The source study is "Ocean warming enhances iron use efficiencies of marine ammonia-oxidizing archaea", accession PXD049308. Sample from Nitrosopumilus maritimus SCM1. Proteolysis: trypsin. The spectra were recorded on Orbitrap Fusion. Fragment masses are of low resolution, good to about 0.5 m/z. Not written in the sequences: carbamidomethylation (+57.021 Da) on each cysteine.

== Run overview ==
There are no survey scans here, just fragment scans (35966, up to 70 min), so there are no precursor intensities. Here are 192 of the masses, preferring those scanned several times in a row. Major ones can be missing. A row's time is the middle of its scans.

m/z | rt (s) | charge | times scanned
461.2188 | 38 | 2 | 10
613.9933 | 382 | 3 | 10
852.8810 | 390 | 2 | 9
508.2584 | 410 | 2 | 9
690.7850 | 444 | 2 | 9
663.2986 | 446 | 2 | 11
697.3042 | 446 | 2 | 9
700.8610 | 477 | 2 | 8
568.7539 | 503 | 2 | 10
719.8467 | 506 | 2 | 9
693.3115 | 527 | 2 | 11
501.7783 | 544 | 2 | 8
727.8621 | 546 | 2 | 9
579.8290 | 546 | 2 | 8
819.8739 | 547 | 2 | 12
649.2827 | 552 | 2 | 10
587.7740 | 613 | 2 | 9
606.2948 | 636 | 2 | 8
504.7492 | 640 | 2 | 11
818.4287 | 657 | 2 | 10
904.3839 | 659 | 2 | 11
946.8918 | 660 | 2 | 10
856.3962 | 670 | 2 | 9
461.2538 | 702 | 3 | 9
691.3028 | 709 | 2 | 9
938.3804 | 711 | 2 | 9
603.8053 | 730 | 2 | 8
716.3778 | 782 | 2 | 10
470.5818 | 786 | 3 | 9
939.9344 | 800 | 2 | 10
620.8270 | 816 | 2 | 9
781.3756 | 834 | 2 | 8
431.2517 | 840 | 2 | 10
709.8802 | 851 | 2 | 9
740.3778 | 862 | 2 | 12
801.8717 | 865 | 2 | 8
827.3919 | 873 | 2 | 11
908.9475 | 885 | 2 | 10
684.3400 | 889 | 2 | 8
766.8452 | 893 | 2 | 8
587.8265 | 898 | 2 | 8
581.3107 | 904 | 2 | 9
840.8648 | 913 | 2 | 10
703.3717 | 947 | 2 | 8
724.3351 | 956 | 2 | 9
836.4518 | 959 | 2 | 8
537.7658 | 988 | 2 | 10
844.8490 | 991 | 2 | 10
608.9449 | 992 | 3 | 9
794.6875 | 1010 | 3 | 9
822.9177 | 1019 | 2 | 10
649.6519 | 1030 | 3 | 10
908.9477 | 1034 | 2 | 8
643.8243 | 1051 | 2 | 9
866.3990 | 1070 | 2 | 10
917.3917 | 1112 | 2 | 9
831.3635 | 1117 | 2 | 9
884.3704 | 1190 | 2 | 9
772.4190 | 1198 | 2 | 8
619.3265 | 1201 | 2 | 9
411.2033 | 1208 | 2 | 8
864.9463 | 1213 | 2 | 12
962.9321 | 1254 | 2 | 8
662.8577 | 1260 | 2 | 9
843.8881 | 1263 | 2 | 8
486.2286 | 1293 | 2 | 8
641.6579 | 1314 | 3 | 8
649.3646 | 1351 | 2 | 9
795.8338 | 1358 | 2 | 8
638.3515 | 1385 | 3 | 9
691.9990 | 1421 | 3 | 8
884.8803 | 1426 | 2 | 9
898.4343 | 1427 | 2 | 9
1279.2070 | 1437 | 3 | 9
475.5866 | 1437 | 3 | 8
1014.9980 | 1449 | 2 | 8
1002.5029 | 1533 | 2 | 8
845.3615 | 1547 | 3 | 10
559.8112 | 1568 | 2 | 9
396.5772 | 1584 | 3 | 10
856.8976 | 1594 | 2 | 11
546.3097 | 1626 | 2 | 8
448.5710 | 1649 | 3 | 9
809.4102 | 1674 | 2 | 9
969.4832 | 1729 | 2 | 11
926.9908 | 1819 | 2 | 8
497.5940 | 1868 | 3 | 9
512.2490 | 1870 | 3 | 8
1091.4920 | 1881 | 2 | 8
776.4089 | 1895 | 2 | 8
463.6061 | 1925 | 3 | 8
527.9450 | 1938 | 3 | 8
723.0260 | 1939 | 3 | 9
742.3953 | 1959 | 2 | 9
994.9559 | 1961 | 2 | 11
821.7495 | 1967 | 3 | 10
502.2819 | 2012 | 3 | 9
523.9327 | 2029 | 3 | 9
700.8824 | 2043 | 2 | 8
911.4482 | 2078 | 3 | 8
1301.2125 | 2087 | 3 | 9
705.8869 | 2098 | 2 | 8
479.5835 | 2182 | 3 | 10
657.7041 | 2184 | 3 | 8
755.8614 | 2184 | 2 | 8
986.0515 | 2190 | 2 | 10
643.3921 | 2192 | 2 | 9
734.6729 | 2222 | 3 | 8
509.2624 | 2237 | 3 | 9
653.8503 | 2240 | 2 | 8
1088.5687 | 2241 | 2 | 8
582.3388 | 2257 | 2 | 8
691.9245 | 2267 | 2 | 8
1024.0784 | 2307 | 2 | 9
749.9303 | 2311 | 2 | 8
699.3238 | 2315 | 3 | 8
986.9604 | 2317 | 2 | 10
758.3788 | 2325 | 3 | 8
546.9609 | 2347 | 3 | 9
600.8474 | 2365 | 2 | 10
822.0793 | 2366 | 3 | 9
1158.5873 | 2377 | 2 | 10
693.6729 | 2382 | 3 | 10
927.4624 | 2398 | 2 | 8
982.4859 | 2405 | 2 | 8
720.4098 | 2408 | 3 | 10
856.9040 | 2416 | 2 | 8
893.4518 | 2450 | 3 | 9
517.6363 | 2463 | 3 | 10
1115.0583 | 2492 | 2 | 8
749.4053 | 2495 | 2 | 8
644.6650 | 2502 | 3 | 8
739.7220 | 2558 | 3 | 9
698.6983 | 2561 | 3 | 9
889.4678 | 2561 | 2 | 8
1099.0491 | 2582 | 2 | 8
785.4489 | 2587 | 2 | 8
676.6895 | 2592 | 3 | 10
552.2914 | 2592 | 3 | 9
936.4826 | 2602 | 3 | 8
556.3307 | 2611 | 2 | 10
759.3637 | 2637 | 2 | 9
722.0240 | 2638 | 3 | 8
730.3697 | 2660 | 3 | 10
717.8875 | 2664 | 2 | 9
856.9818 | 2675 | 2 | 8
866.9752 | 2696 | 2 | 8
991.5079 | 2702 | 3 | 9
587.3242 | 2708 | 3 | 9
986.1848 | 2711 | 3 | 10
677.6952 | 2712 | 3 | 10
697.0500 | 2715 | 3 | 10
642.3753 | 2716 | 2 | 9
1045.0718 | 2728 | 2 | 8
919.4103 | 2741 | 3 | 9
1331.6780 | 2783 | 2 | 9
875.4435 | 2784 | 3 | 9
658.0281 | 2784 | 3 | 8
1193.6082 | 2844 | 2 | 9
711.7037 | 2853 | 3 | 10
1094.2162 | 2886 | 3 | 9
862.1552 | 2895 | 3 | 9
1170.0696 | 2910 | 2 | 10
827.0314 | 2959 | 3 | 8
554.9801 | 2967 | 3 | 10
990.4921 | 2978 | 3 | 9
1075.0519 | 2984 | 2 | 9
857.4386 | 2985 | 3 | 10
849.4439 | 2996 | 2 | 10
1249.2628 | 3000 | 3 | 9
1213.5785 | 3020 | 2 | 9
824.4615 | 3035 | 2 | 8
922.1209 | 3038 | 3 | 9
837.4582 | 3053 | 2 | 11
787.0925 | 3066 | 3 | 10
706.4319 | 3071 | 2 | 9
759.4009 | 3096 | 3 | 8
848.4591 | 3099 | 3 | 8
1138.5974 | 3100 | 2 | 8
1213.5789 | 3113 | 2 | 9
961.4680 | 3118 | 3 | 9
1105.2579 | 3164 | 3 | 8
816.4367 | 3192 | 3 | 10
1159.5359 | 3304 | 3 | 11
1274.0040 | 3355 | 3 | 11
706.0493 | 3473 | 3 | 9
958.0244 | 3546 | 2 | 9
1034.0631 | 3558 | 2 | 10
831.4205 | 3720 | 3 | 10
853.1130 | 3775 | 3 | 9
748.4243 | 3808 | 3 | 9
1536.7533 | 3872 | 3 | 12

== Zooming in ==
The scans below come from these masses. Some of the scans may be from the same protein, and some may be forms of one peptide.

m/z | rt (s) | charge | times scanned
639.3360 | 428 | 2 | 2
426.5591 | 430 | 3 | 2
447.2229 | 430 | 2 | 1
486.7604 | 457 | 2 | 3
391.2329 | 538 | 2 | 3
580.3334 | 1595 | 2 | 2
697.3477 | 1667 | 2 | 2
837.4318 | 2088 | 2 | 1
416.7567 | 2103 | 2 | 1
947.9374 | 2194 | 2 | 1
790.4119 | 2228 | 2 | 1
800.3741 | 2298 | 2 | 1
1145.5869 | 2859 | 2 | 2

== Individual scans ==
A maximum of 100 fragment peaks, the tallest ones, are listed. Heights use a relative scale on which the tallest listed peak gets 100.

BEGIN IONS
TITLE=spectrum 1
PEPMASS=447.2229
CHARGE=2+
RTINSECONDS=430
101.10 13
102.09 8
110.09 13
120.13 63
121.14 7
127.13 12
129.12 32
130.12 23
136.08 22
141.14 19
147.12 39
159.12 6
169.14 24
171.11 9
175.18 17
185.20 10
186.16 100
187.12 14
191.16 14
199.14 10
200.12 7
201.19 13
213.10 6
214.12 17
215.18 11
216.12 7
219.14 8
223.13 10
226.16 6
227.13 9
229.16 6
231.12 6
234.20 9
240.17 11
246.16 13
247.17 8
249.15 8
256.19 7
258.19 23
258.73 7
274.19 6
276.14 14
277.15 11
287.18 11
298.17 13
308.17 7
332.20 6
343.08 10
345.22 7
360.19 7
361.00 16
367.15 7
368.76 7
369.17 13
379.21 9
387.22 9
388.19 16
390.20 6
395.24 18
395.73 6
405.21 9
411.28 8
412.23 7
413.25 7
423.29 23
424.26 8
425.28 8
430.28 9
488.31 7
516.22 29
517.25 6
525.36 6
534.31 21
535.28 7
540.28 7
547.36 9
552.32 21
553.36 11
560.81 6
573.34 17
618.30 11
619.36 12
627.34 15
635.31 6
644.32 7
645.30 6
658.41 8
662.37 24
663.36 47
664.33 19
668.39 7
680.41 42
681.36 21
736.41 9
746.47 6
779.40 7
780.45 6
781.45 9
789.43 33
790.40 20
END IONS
Suggested sequence: NVQEFEK
Match probability: 0.99
Other possibilities: -
Source protein: Glutamine--scyllo-inositol transaminase (Nmar_1748, A9A2W7)
What each peak is:
a2 186.16
imm F 120.13
y5-NH3 663.36
y5 680.41
y1 147.12
y1-H2O 129.12
y5-H2O 662.37
y2-H2O 258.19
y3 423.29
y4-H2O 534.31
y4 552.32
y5 13C 681.36
y5-NH3 13C 664.33
b2 214.12
y2 276.14
b5 618.30
y3 13C 424.26
y6 779.40

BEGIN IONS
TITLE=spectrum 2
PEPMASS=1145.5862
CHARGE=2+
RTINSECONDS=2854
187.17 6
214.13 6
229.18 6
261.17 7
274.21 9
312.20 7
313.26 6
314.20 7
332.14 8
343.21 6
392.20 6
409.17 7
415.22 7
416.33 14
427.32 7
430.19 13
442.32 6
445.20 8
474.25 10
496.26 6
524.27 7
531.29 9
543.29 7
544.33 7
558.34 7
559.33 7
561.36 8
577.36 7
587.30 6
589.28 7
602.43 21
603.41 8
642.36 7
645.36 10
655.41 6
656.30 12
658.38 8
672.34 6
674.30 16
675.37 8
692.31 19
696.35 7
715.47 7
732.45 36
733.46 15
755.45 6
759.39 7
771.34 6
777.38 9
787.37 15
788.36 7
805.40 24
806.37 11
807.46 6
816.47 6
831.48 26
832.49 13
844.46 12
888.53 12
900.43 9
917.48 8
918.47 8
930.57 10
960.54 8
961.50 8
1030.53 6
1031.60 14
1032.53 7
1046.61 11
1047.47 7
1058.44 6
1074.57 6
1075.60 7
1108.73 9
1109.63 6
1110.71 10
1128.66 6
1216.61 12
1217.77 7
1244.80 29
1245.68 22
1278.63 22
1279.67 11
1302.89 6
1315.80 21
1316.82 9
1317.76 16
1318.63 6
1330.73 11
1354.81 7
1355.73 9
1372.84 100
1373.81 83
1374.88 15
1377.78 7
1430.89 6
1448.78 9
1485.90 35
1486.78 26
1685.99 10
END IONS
Suggested sequence: IDESCSLIGAVNTVVSNDGVLK
Match probability: 0.99
Other possibilities: -
Source protein: Shikimate dehydrogenase (NADP(+)) (aroE, A9A233)
What each peak is:
y14 1372.84
y14 13C 1373.81
y7 732.45
y15 1485.90
y12 1244.80
y8 831.48
y15 13C 1486.78
b7 805.40
y12 13C 1245.68
y13 1315.80
b6 692.31
b6-H2O 674.30
b7-H2O 787.37
y7 13C 733.46
y4 416.33
y10 1031.60
y8 13C 832.49
b7 13C 806.37
b10 1046.61
y17 1685.99
y9 930.57
y6 645.36
y5 531.29
y13 13C 1316.82
y14-NH3 1355.73
b8-H2O 900.43
a7 777.38
b6-H2O 13C 675.37
b4 445.20
b8 918.47
y13++ 658.38
y14-H2O 1354.81
a5 577.36
y10 13C 1032.53
b10 13C 1047.47
b4-H2O 427.32
y7-NH3 715.47
b2 229.18
y11-NH3 1128.66
b5-H2O 587.30

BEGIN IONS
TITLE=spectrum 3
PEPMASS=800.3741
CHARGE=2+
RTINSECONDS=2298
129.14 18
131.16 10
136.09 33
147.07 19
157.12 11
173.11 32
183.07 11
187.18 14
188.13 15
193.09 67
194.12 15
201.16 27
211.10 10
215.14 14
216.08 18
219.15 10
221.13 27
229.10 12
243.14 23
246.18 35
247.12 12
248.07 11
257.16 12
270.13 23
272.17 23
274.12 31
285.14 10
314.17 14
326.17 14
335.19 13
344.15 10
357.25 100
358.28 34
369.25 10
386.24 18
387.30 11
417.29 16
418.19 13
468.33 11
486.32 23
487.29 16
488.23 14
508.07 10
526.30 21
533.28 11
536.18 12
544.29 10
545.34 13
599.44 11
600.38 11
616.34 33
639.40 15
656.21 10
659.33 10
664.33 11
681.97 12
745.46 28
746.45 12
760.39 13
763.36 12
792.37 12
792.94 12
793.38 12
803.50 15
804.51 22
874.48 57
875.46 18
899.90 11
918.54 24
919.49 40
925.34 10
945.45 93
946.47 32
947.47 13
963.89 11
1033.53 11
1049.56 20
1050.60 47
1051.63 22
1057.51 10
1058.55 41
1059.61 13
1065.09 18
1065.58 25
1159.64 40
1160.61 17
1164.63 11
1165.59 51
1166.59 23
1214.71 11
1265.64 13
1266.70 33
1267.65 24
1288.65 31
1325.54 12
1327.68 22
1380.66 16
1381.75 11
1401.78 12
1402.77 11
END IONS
Suggested sequence: GYNTDMDGFLEPLK
Match probability: 0.99
Other possibilities: -
Source protein: Shikimate dehydrogenase (NADP(+)) (aroE, A9A233)
What each peak is:
y3 357.25
a2 193.09
y3 13C 358.28
imm Y 136.09
b2 221.13
y8 918.54
y4 486.32
y9 1049.56
y1 147.07
y1-H2O 129.14
y7 803.50
b3 335.19
y11 1265.64
y5 599.44
y4-H2O 468.33
b6-H2O 664.33
y10 1164.63
b5-H2O 533.28

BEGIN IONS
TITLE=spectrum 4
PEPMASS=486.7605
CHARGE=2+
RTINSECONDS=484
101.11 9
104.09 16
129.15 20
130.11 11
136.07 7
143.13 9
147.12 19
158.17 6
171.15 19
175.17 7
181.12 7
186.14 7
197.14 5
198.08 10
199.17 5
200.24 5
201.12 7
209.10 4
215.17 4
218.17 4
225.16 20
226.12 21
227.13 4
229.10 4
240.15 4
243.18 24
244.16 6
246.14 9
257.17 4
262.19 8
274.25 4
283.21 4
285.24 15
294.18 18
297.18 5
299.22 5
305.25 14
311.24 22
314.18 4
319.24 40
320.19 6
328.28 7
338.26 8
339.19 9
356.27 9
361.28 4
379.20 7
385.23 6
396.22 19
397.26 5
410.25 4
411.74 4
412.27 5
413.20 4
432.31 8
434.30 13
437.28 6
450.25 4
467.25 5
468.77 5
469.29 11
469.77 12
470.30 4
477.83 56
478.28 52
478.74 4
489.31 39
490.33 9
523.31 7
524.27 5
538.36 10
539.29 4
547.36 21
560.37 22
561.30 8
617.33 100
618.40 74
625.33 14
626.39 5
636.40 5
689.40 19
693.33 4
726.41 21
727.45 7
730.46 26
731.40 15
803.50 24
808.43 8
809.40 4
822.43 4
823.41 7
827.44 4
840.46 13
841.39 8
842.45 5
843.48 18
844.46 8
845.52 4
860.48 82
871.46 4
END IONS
Suggested sequence: QNIGAGIGDK
Match probability: 0.99
Other possibilities: -
Source protein: AAA family ATPase, CDC48 subfamily (Nmar_0011, A9A502)
What each peak is:
y7 617.33
prec-H2O++ 477.83
y3 319.24
y5 489.31
y8 730.46
b2 243.18
y6 560.37
b2-NH3 226.12
b2-H2O 225.16
y1-H2O 129.15
y1 147.12
b4-NH3 396.22
y8 13C 731.40
b3 356.27
b3-NH3 339.19
a1 101.11
y5 13C 490.33
y6 13C 561.30
b9-H2O 808.43
y4 432.31
y2 262.19
b3-H2O 338.26
a3 328.28
b6-H2O 523.31
a4 385.23
b4-NH3 13C 397.26
b7-H2O 636.40
b5-NH3 467.25
a2 215.17
b8-H2O 693.33
y9-NH3 827.44

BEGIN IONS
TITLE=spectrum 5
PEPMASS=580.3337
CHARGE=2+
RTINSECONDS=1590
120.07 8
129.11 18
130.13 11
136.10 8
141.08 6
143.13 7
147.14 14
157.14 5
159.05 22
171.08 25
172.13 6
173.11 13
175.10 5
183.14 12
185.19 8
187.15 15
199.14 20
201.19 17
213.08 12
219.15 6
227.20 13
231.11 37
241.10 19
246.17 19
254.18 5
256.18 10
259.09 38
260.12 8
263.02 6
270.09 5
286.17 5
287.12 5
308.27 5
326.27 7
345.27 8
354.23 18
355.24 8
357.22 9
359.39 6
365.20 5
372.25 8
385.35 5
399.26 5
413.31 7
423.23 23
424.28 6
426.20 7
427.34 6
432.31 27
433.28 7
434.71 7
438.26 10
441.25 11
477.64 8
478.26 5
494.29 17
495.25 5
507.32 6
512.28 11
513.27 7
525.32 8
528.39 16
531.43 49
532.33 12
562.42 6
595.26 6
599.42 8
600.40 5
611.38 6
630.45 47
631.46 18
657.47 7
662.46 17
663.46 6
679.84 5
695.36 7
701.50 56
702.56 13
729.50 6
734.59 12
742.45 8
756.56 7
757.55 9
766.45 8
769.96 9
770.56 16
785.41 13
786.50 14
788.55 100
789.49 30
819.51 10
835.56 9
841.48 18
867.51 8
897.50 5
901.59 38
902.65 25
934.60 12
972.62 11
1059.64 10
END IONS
Suggested sequence: EELSAVVSVVK
Match probability: 0.99
Other possibilities: -
Source protein: Glutamine--scyllo-inositol transaminase (Nmar_1748, A9A2W7)
What each peak is:
y8 788.55
y7 701.50
y5 531.43
y6 630.45
y9 901.59
b2 259.09
a2 231.11
y8 13C 789.49
y4 432.31
y9 13C 902.65
y2 246.17
b2-H2O 241.10
y6 13C 631.46
b3-H2O 354.23
y1-H2O 129.11
y1 147.14
y7 13C 702.56
y5 13C 532.33
b5-H2O 512.28
b4-H2O 441.25
b3 372.25
y3 345.27
y4 13C 433.28
b6-H2O 611.38

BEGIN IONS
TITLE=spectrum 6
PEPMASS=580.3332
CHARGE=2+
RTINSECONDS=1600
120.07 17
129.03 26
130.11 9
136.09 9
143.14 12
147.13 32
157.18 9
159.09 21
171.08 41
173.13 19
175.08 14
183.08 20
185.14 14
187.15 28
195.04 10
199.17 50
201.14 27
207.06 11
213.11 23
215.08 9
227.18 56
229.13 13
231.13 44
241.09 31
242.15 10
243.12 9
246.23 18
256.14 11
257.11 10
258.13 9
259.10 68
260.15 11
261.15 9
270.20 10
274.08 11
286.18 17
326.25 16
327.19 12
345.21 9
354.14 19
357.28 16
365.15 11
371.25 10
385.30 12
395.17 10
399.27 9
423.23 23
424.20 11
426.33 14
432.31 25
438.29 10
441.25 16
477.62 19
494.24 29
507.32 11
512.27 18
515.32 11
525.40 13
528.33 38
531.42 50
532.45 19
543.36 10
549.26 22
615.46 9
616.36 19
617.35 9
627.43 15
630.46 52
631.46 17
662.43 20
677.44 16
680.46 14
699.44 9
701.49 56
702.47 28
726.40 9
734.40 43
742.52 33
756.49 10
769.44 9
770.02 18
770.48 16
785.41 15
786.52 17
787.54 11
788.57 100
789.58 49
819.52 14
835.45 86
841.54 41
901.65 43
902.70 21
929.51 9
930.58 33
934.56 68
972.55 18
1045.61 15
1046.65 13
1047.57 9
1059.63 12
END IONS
Same precursor as scan 5 and at about the same time. The peaks in common include that scan's y2, y3, y4, y5, y6, y7, y8 and y9.
Suggested sequence: EELSAVVSVVK
Match probability: 0.99
Other possibilities: -
Source protein: Glutamine--scyllo-inositol transaminase (Nmar_1748, A9A2W7)
What each peak is:
y8 788.57
b2 259.10
y7 701.49
y6 630.46
y5 531.42
y8 13C 789.58
a2 231.13
y9 901.65
y1 147.13
b2-H2O 241.09
y7 13C 702.47
y4 432.31
y9 13C 902.70
y5 13C 532.45
b3-H2O 354.14
b5-H2O 512.27
y2 246.23
y6 13C 631.46
y8-H2O 770.48
b4-H2O 441.25
y3 345.21

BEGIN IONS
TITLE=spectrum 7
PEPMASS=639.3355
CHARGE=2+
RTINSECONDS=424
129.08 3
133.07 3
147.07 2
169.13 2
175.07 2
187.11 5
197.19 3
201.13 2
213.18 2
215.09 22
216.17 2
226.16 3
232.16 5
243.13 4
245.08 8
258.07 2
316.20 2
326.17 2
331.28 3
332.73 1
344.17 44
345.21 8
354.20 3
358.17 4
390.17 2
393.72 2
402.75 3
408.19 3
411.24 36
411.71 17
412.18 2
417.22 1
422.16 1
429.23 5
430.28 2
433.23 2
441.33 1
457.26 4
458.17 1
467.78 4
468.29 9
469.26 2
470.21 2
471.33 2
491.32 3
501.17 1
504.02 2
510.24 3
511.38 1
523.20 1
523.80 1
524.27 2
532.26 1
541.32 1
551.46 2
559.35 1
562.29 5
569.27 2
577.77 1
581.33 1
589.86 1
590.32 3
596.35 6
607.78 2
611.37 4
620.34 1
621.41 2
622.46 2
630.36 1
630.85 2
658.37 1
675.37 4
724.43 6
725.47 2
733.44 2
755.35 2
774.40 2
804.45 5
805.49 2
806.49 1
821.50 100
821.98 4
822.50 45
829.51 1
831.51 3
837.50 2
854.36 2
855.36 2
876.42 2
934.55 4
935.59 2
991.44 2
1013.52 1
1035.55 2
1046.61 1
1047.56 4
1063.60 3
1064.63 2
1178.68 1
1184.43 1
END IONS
Suggested sequence: VDEIPQQHVGR
Match probability: 0.99
Other possibilities: -
Source protein: AAA family ATPase, CDC48 subfamily (Nmar_0011, A9A502)
What each peak is:
y7 821.50
b3 344.17
y7++ 411.24
b2 215.09
y4 468.29
y5 596.35
y6 724.43
a4 429.23
y2 232.16
y7-NH3 804.45
a2 187.11
y8 934.55
b4 457.26
y8++ 467.78
y9 1063.60
y3 331.28
b2-H2O 197.19
y9 13C 1064.63
y7-NH3 13C 805.49
a3 316.20
y1 175.07
y6 13C 725.47
y8 13C 935.59
y4 13C 469.26
b4 13C 458.17

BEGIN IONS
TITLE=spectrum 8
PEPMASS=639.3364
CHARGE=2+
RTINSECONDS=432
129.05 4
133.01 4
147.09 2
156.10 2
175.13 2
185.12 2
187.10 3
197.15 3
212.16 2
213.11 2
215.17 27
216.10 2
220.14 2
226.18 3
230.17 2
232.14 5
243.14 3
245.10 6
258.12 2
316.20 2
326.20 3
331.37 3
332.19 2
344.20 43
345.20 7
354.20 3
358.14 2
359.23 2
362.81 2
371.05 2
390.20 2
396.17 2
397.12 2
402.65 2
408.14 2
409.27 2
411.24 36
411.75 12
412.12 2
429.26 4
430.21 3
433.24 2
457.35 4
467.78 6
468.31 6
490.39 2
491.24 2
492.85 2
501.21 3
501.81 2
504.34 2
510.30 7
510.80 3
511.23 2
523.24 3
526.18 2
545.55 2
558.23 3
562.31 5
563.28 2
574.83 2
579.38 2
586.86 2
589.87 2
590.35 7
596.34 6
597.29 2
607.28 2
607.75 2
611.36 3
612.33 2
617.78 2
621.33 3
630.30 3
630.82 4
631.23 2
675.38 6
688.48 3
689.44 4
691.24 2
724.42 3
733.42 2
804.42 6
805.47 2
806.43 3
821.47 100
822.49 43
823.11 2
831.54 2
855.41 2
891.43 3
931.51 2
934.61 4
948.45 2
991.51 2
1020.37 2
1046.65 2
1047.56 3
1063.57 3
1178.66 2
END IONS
The same precursor as scan 7 and at about the same time. Recurring here: scan 7's y4, y5, y6, y7, y7++, y8, y8++ and y9.
Suggested sequence: VDEIPQQHVGR
Match probability: 0.99
Other possibilities: -
Source protein: AAA family ATPase, CDC48 subfamily (Nmar_0011, A9A502)
What each peak is:
y7 821.47
y7 13C 822.49
b3 344.20
y7++ 411.24
b2 215.17
y8++ 467.78
y5 596.34
y4 468.31
y7-NH3 804.42
y2 232.14
b4 457.35
a4 429.26
y8 934.61
y9 1063.57
a2 187.10
y3 331.37
y6 724.42
b2-H2O 197.15
b3-H2O 326.20
y10++ 589.87
y1 175.13
a3 316.20
y10 1178.66
y7-NH3 13C 805.47
y5 13C 597.29

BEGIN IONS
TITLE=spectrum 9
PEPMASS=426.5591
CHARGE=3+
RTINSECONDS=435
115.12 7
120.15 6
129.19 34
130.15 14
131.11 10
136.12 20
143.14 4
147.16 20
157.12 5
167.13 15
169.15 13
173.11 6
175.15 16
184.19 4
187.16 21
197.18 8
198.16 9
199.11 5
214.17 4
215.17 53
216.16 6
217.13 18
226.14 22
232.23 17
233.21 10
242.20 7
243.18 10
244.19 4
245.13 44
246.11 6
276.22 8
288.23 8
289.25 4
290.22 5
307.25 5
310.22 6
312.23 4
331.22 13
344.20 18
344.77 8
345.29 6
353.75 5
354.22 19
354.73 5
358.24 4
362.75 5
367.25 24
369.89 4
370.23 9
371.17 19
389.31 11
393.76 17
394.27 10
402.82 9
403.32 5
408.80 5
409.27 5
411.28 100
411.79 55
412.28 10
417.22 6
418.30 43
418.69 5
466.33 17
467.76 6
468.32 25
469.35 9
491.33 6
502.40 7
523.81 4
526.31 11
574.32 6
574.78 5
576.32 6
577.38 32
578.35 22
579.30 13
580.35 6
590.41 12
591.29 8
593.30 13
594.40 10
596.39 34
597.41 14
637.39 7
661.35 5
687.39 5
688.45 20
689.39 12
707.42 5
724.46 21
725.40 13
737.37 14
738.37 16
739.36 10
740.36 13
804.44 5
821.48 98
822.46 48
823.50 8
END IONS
Same neutral mass as scan 7, at another charge and at about the same time. Recurring here: that scan's y1, y2, y3, y4, y5, y6, y7 and y7++.
Suggested sequence: VDEIPQQHVGR
Match probability: 0.99
Other possibilities: -
Source protein: AAA family ATPase, CDC48 subfamily (Nmar_0011, A9A502)
What each peak is:
y7++ 411.28
y7 821.48
b2 215.17
y7 13C 822.46
y5 596.39
y4 468.32
a2 187.16
y6 724.46
b3 344.20
y2 232.23
y1 175.15
y5 13C 597.41
y3 331.22
y6 13C 725.40
y4 13C 469.35
b2-H2O 197.18
y6++ 362.75
y2-H2O 214.17

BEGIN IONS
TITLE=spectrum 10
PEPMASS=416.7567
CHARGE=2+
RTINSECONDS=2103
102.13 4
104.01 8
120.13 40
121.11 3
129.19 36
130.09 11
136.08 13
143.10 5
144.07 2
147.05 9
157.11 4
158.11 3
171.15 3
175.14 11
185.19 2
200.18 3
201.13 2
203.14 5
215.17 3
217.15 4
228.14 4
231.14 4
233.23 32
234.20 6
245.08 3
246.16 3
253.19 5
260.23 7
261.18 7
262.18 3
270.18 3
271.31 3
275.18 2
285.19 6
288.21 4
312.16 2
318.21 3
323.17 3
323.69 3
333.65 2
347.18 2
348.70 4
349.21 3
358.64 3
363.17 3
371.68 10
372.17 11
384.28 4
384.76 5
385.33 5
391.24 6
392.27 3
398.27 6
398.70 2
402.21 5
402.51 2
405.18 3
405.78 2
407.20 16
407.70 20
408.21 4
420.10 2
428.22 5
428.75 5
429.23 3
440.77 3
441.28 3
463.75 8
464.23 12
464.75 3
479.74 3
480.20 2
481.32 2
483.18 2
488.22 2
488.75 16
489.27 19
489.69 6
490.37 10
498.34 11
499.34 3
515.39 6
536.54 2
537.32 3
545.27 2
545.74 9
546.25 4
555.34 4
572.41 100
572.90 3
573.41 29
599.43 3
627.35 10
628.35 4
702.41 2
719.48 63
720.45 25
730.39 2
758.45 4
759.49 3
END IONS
Suggested sequence: IFGLNLR
Match probability: 0.99
Other possibilities: -
Source protein: Glutamine--scyllo-inositol transaminase (Nmar_1748, A9A2W7)
What each peak is:
y5 572.41
y6 719.48
imm F 120.13
a2 233.23
y6 13C 720.45
prec-H2O++ 407.70
y1 175.14
y4-NH3 498.34
b2 261.18
y4 515.39
y3 402.21
y3-H2O 384.28
y5-NH3 555.34
y1-H2O 157.11
y2 288.21
y4-NH3 13C 499.34
b3 318.21
b5 545.27
y6-NH3 702.41

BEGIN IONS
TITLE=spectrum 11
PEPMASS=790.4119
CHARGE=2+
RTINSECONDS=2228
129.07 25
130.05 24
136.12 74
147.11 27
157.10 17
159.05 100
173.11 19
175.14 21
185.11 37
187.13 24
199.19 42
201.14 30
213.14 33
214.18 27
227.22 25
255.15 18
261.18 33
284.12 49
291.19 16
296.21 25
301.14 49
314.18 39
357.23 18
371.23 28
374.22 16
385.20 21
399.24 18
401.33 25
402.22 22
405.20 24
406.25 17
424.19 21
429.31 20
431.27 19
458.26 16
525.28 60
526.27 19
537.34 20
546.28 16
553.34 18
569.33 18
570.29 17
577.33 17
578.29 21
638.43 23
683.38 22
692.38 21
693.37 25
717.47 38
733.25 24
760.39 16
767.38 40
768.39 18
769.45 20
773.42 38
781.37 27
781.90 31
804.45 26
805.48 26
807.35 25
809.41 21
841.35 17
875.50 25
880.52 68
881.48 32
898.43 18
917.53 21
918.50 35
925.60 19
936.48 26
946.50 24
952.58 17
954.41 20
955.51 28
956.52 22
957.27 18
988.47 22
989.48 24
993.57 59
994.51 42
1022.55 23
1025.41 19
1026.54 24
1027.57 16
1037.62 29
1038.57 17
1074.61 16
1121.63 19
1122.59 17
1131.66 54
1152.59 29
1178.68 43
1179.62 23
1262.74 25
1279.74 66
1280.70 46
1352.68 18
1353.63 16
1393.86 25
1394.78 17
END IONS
Suggested sequence: WNTGQILELTYNK
Match probability: 0.99
Other possibilities: -
Source protein: AAA family ATPase, CDC48 subfamily (Nmar_0011, A9A502)
What each peak is:
imm Y 136.12
y7 880.52
y11 1279.74
y4 525.28
y8 993.57
b2-NH3 284.12
b2 301.14
y11 13C 1280.70
y10 1178.68
y8 13C 994.51
y6 767.38
y2 261.18
y7 13C 881.48
prec-H2O++ 781.90
b9-H2O 1037.62
y1 147.11
y12 1393.86
y1-H2O 129.07
y10 13C 1179.62
y5 638.43
b3 402.22
b6-NH3 683.38
y3 424.19
b3-NH3 385.20
a4 431.27
y9 1121.63
y4 13C 526.27
y6 13C 768.39
b5-H2O 569.33
y12 13C 1394.78
y9 13C 1122.59
a3 374.22

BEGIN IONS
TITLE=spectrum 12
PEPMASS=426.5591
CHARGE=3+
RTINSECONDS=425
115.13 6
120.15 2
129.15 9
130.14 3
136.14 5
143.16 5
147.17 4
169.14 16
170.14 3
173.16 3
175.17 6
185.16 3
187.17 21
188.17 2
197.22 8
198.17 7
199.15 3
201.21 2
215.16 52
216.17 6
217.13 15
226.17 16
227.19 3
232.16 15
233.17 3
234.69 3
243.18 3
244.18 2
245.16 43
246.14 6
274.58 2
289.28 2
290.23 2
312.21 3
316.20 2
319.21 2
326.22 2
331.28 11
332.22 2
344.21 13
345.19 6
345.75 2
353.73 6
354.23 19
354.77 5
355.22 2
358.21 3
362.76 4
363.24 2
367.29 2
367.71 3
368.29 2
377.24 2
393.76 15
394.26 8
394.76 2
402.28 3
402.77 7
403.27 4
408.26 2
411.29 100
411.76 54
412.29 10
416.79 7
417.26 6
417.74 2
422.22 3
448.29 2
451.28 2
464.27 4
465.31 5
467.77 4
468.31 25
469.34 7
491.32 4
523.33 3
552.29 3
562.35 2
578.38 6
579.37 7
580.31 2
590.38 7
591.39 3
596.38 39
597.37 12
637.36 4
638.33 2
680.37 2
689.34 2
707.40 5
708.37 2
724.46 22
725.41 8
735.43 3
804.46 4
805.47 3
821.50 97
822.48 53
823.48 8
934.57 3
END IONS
The same precursor as scan 9 and at about the same time. Recurring here: scan 9's y2, y3, y4, y5, y6, y6++, y7 and y7++.
Suggested sequence: VDEIPQQHVGR
Match probability: 0.99
Other possibilities: -
Source protein: AAA family ATPase, CDC48 subfamily (Nmar_0011, A9A502)
What each peak is:
y7++ 411.29
y7 821.50
y7 13C 822.48
b2 215.16
y5 596.38
y4 468.31
y6 724.46
a2 187.17
y10+++ 393.76
y2 232.16
b3 344.21
y5 13C 597.37
y3 331.28
y6 13C 725.41
y4 13C 469.34
y1 175.17
y8++ 467.77
y6++ 362.76
y8 934.57
b3-H2O 326.22
a3 316.20

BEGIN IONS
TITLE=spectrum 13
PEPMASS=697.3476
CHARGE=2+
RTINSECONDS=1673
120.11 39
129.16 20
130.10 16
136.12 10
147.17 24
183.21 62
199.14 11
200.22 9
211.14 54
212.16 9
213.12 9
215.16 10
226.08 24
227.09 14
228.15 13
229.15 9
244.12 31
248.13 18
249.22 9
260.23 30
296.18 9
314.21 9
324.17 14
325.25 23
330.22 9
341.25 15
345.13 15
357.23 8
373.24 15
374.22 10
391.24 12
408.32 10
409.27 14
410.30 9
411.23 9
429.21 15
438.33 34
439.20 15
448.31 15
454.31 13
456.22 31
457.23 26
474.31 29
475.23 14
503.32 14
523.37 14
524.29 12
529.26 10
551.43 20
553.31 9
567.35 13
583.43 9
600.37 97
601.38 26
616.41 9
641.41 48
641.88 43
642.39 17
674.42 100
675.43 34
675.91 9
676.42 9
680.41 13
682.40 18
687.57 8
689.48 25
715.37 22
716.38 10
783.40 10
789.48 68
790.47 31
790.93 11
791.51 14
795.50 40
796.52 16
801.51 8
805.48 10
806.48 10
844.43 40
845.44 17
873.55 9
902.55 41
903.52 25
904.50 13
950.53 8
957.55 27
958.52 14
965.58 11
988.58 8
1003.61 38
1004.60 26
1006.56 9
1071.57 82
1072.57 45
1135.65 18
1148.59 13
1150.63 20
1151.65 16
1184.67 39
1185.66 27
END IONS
Suggested sequence: ENFTIDPESITK
Match probability: 0.99
Other possibilities: -
Source protein: Glutamine--scyllo-inositol transaminase (Nmar_1748, A9A2W7)
What each peak is:
y6 674.42
y7 789.48
y8 902.55
imm F 120.11
y9 1003.61
y6 13C 675.43
b2 244.12
y7 13C 790.47
b4-H2O 474.31
y9 13C 1004.60
y8 13C 903.52
y1 147.17
b2-H2O 226.08
y1-H2O 129.16
y10 1150.63
y2 248.13
y10 13C 1151.65
b3-H2O 373.24
y4 448.31
b3 391.24

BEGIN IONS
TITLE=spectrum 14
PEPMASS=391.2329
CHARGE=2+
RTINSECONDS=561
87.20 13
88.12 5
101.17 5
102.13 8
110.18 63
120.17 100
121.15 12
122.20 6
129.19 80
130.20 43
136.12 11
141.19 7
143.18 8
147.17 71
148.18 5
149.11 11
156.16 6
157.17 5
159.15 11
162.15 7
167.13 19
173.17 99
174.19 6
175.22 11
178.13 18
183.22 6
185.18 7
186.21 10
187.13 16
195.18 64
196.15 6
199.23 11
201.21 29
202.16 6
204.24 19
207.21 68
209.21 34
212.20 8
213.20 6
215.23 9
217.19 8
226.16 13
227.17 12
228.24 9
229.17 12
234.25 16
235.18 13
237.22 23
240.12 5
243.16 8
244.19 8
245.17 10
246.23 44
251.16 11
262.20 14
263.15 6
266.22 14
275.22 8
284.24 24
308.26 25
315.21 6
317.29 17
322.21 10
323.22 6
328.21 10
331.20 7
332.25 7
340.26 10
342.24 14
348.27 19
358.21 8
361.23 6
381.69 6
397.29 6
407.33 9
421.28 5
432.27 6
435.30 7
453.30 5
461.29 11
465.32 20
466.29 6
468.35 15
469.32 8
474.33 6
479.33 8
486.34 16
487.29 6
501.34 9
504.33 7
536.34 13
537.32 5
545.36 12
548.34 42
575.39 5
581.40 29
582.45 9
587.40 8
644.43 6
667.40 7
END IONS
Suggested sequence: HVLDLGK
Match probability: 0.95
Other possibilities: -
Source protein: Chorismate dehydratase (mqnA, A9A207)
What each peak is:
y1-H2O 129.19
y1 147.17
a2 209.21
b2 237.22
b4 465.32
y2 204.24
y3 317.29
y2-NH3 187.13
y5 545.36
y2-H2O 186.21
a3 322.21
y6 644.43
y4 432.27
b4 13C 466.29

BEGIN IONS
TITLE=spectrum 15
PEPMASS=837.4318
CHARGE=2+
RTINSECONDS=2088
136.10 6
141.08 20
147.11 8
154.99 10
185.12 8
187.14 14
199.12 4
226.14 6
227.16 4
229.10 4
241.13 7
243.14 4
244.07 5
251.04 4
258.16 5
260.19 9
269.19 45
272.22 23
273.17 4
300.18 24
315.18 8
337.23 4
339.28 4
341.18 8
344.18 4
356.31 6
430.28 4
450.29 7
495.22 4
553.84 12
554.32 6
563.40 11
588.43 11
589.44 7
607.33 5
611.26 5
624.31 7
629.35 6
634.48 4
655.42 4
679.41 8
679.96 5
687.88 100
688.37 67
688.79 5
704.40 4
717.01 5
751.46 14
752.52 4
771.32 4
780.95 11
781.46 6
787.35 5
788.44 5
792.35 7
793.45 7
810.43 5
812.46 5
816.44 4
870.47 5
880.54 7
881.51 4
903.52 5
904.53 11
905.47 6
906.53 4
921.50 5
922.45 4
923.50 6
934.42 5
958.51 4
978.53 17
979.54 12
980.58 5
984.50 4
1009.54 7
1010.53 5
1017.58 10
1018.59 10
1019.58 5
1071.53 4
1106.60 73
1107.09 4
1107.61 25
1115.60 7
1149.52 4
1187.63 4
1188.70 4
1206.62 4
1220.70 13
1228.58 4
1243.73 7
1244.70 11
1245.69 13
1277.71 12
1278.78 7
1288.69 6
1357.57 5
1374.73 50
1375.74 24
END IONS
Suggested sequence: LWPGNPEEYGTGIIK
Match probability: 0.99
Other possibilities: -
Source protein: AAA family ATPase, CDC48 subfamily (Nmar_0011, A9A502)
What each peak is:
y13++ 687.88
y10 1106.60
y13 1374.73
y13 13C 1375.74
b2 300.18
a2 272.22
y7 751.46
y11 1220.70
y10++ 553.84
y12 1277.71
b11 1244.70
y6 588.43
y14++ 780.95
y2 260.19
y1 147.11
y8 880.54
y9 1009.54
a10 1115.60
y12 13C 1278.78
b8 923.50
imm Y 136.10
y3-NH3 356.31
y9 13C 1010.53
y4 430.28
y8 13C 881.51
y7 13C 752.52

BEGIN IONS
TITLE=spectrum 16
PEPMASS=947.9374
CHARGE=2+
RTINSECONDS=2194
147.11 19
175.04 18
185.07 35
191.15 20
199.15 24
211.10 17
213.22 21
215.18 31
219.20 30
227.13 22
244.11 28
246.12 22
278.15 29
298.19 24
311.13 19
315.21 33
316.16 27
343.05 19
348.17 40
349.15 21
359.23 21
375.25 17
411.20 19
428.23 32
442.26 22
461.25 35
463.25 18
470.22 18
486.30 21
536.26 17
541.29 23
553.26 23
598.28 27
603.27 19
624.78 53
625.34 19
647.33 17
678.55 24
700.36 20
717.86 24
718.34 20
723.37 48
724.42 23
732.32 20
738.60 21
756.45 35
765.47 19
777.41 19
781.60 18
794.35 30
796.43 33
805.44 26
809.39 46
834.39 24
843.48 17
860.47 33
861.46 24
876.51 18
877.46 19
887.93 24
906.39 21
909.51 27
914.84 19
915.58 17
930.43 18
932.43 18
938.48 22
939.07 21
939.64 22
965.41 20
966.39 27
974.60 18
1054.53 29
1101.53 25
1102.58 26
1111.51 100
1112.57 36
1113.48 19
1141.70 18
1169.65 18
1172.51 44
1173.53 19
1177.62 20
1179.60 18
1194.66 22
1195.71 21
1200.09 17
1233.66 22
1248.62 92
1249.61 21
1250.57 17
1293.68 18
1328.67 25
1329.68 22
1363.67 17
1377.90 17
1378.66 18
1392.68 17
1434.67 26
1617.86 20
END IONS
Suggested sequence: AFEIWHGMEAPYNAMK
Match probability: 0.99
Other possibilities: -
Source protein: Shikimate dehydrogenase (NADP(+)) (aroE, A9A233)
What each peak is:
y10 1111.51
y11 1248.62
y11++ 624.78
y6 723.37
b14++ 809.39
b10 1172.51
b3 348.17
y10 13C 1112.57
b4 461.25
a6 756.45
y7 794.35
b2 219.20
y2 278.15
y9 1054.53
y12 1434.67
b9 1101.53
y12++ 717.86
y6 13C 724.42
prec-H2O++ 939.07
y8-NH3 906.39
y11 13C 1249.61
b14 1617.86
a2 191.15
b10 13C 1173.53
y7-NH3 777.41
y1 147.11
y4 463.25
b5 647.33

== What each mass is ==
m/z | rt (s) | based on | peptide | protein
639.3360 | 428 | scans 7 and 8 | VDEIPQQHVGR | AAA family ATPase, CDC48 subfamily (A9A502)
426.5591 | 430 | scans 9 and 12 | VDEIPQQHVGR | AAA family ATPase, CDC48 subfamily (A9A502)
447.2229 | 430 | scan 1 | NVQEFEK | Glutamine--scyllo-inositol transaminase (A9A2W7)
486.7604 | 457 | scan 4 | QNIGAGIGDK | AAA family ATPase, CDC48 subfamily (A9A502)
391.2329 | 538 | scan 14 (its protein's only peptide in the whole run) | HVLDLGK | mqnA (rests on one peptide)
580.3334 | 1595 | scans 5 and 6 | EELSAVVSVVK | Glutamine--scyllo-inositol transaminase (A9A2W7)
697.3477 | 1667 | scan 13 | ENFTIDPESITK | Glutamine--scyllo-inositol transaminase (A9A2W7)
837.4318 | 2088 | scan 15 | LWPGNPEEYGTGIIK | AAA family ATPase, CDC48 subfamily (A9A502)
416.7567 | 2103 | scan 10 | IFGLNLR | Glutamine--scyllo-inositol transaminase (A9A2W7)
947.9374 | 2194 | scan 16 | AFEIWHGMEAPYNAMK | aroE
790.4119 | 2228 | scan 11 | WNTGQILELTYNK | AAA family ATPase, CDC48 subfamily (A9A502)
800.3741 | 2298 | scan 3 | GYNTDMDGFLEPLK | aroE
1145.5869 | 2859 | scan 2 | IDESCSLIGAVNTVVSNDGVLK | aroE

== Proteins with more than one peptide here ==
- Scans 1, 5, 6, 10 and 13: 4 peptides of Glutamine--scyllo-inositol transaminase (Nmar_1748, A9A2W7). These scans cover residues 28-38, 52-58, 123-134 and 238-244 of its 377 residues.
- Scans 2, 3 and 16: 3 peptides of Shikimate dehydrogenase (NADP(+)) (aroE, A9A233). These scans cover residues 76-111 and 251-266 of its 273 residues.
- Scans 4, 7, 8, 9, 11, 12 and 15: 4 peptides of AAA family ATPase, CDC48 subfamily (Nmar_0011, A9A502). These scans cover residues 8-18, 33-45, 51-65 and 72-81 of its 713 residues.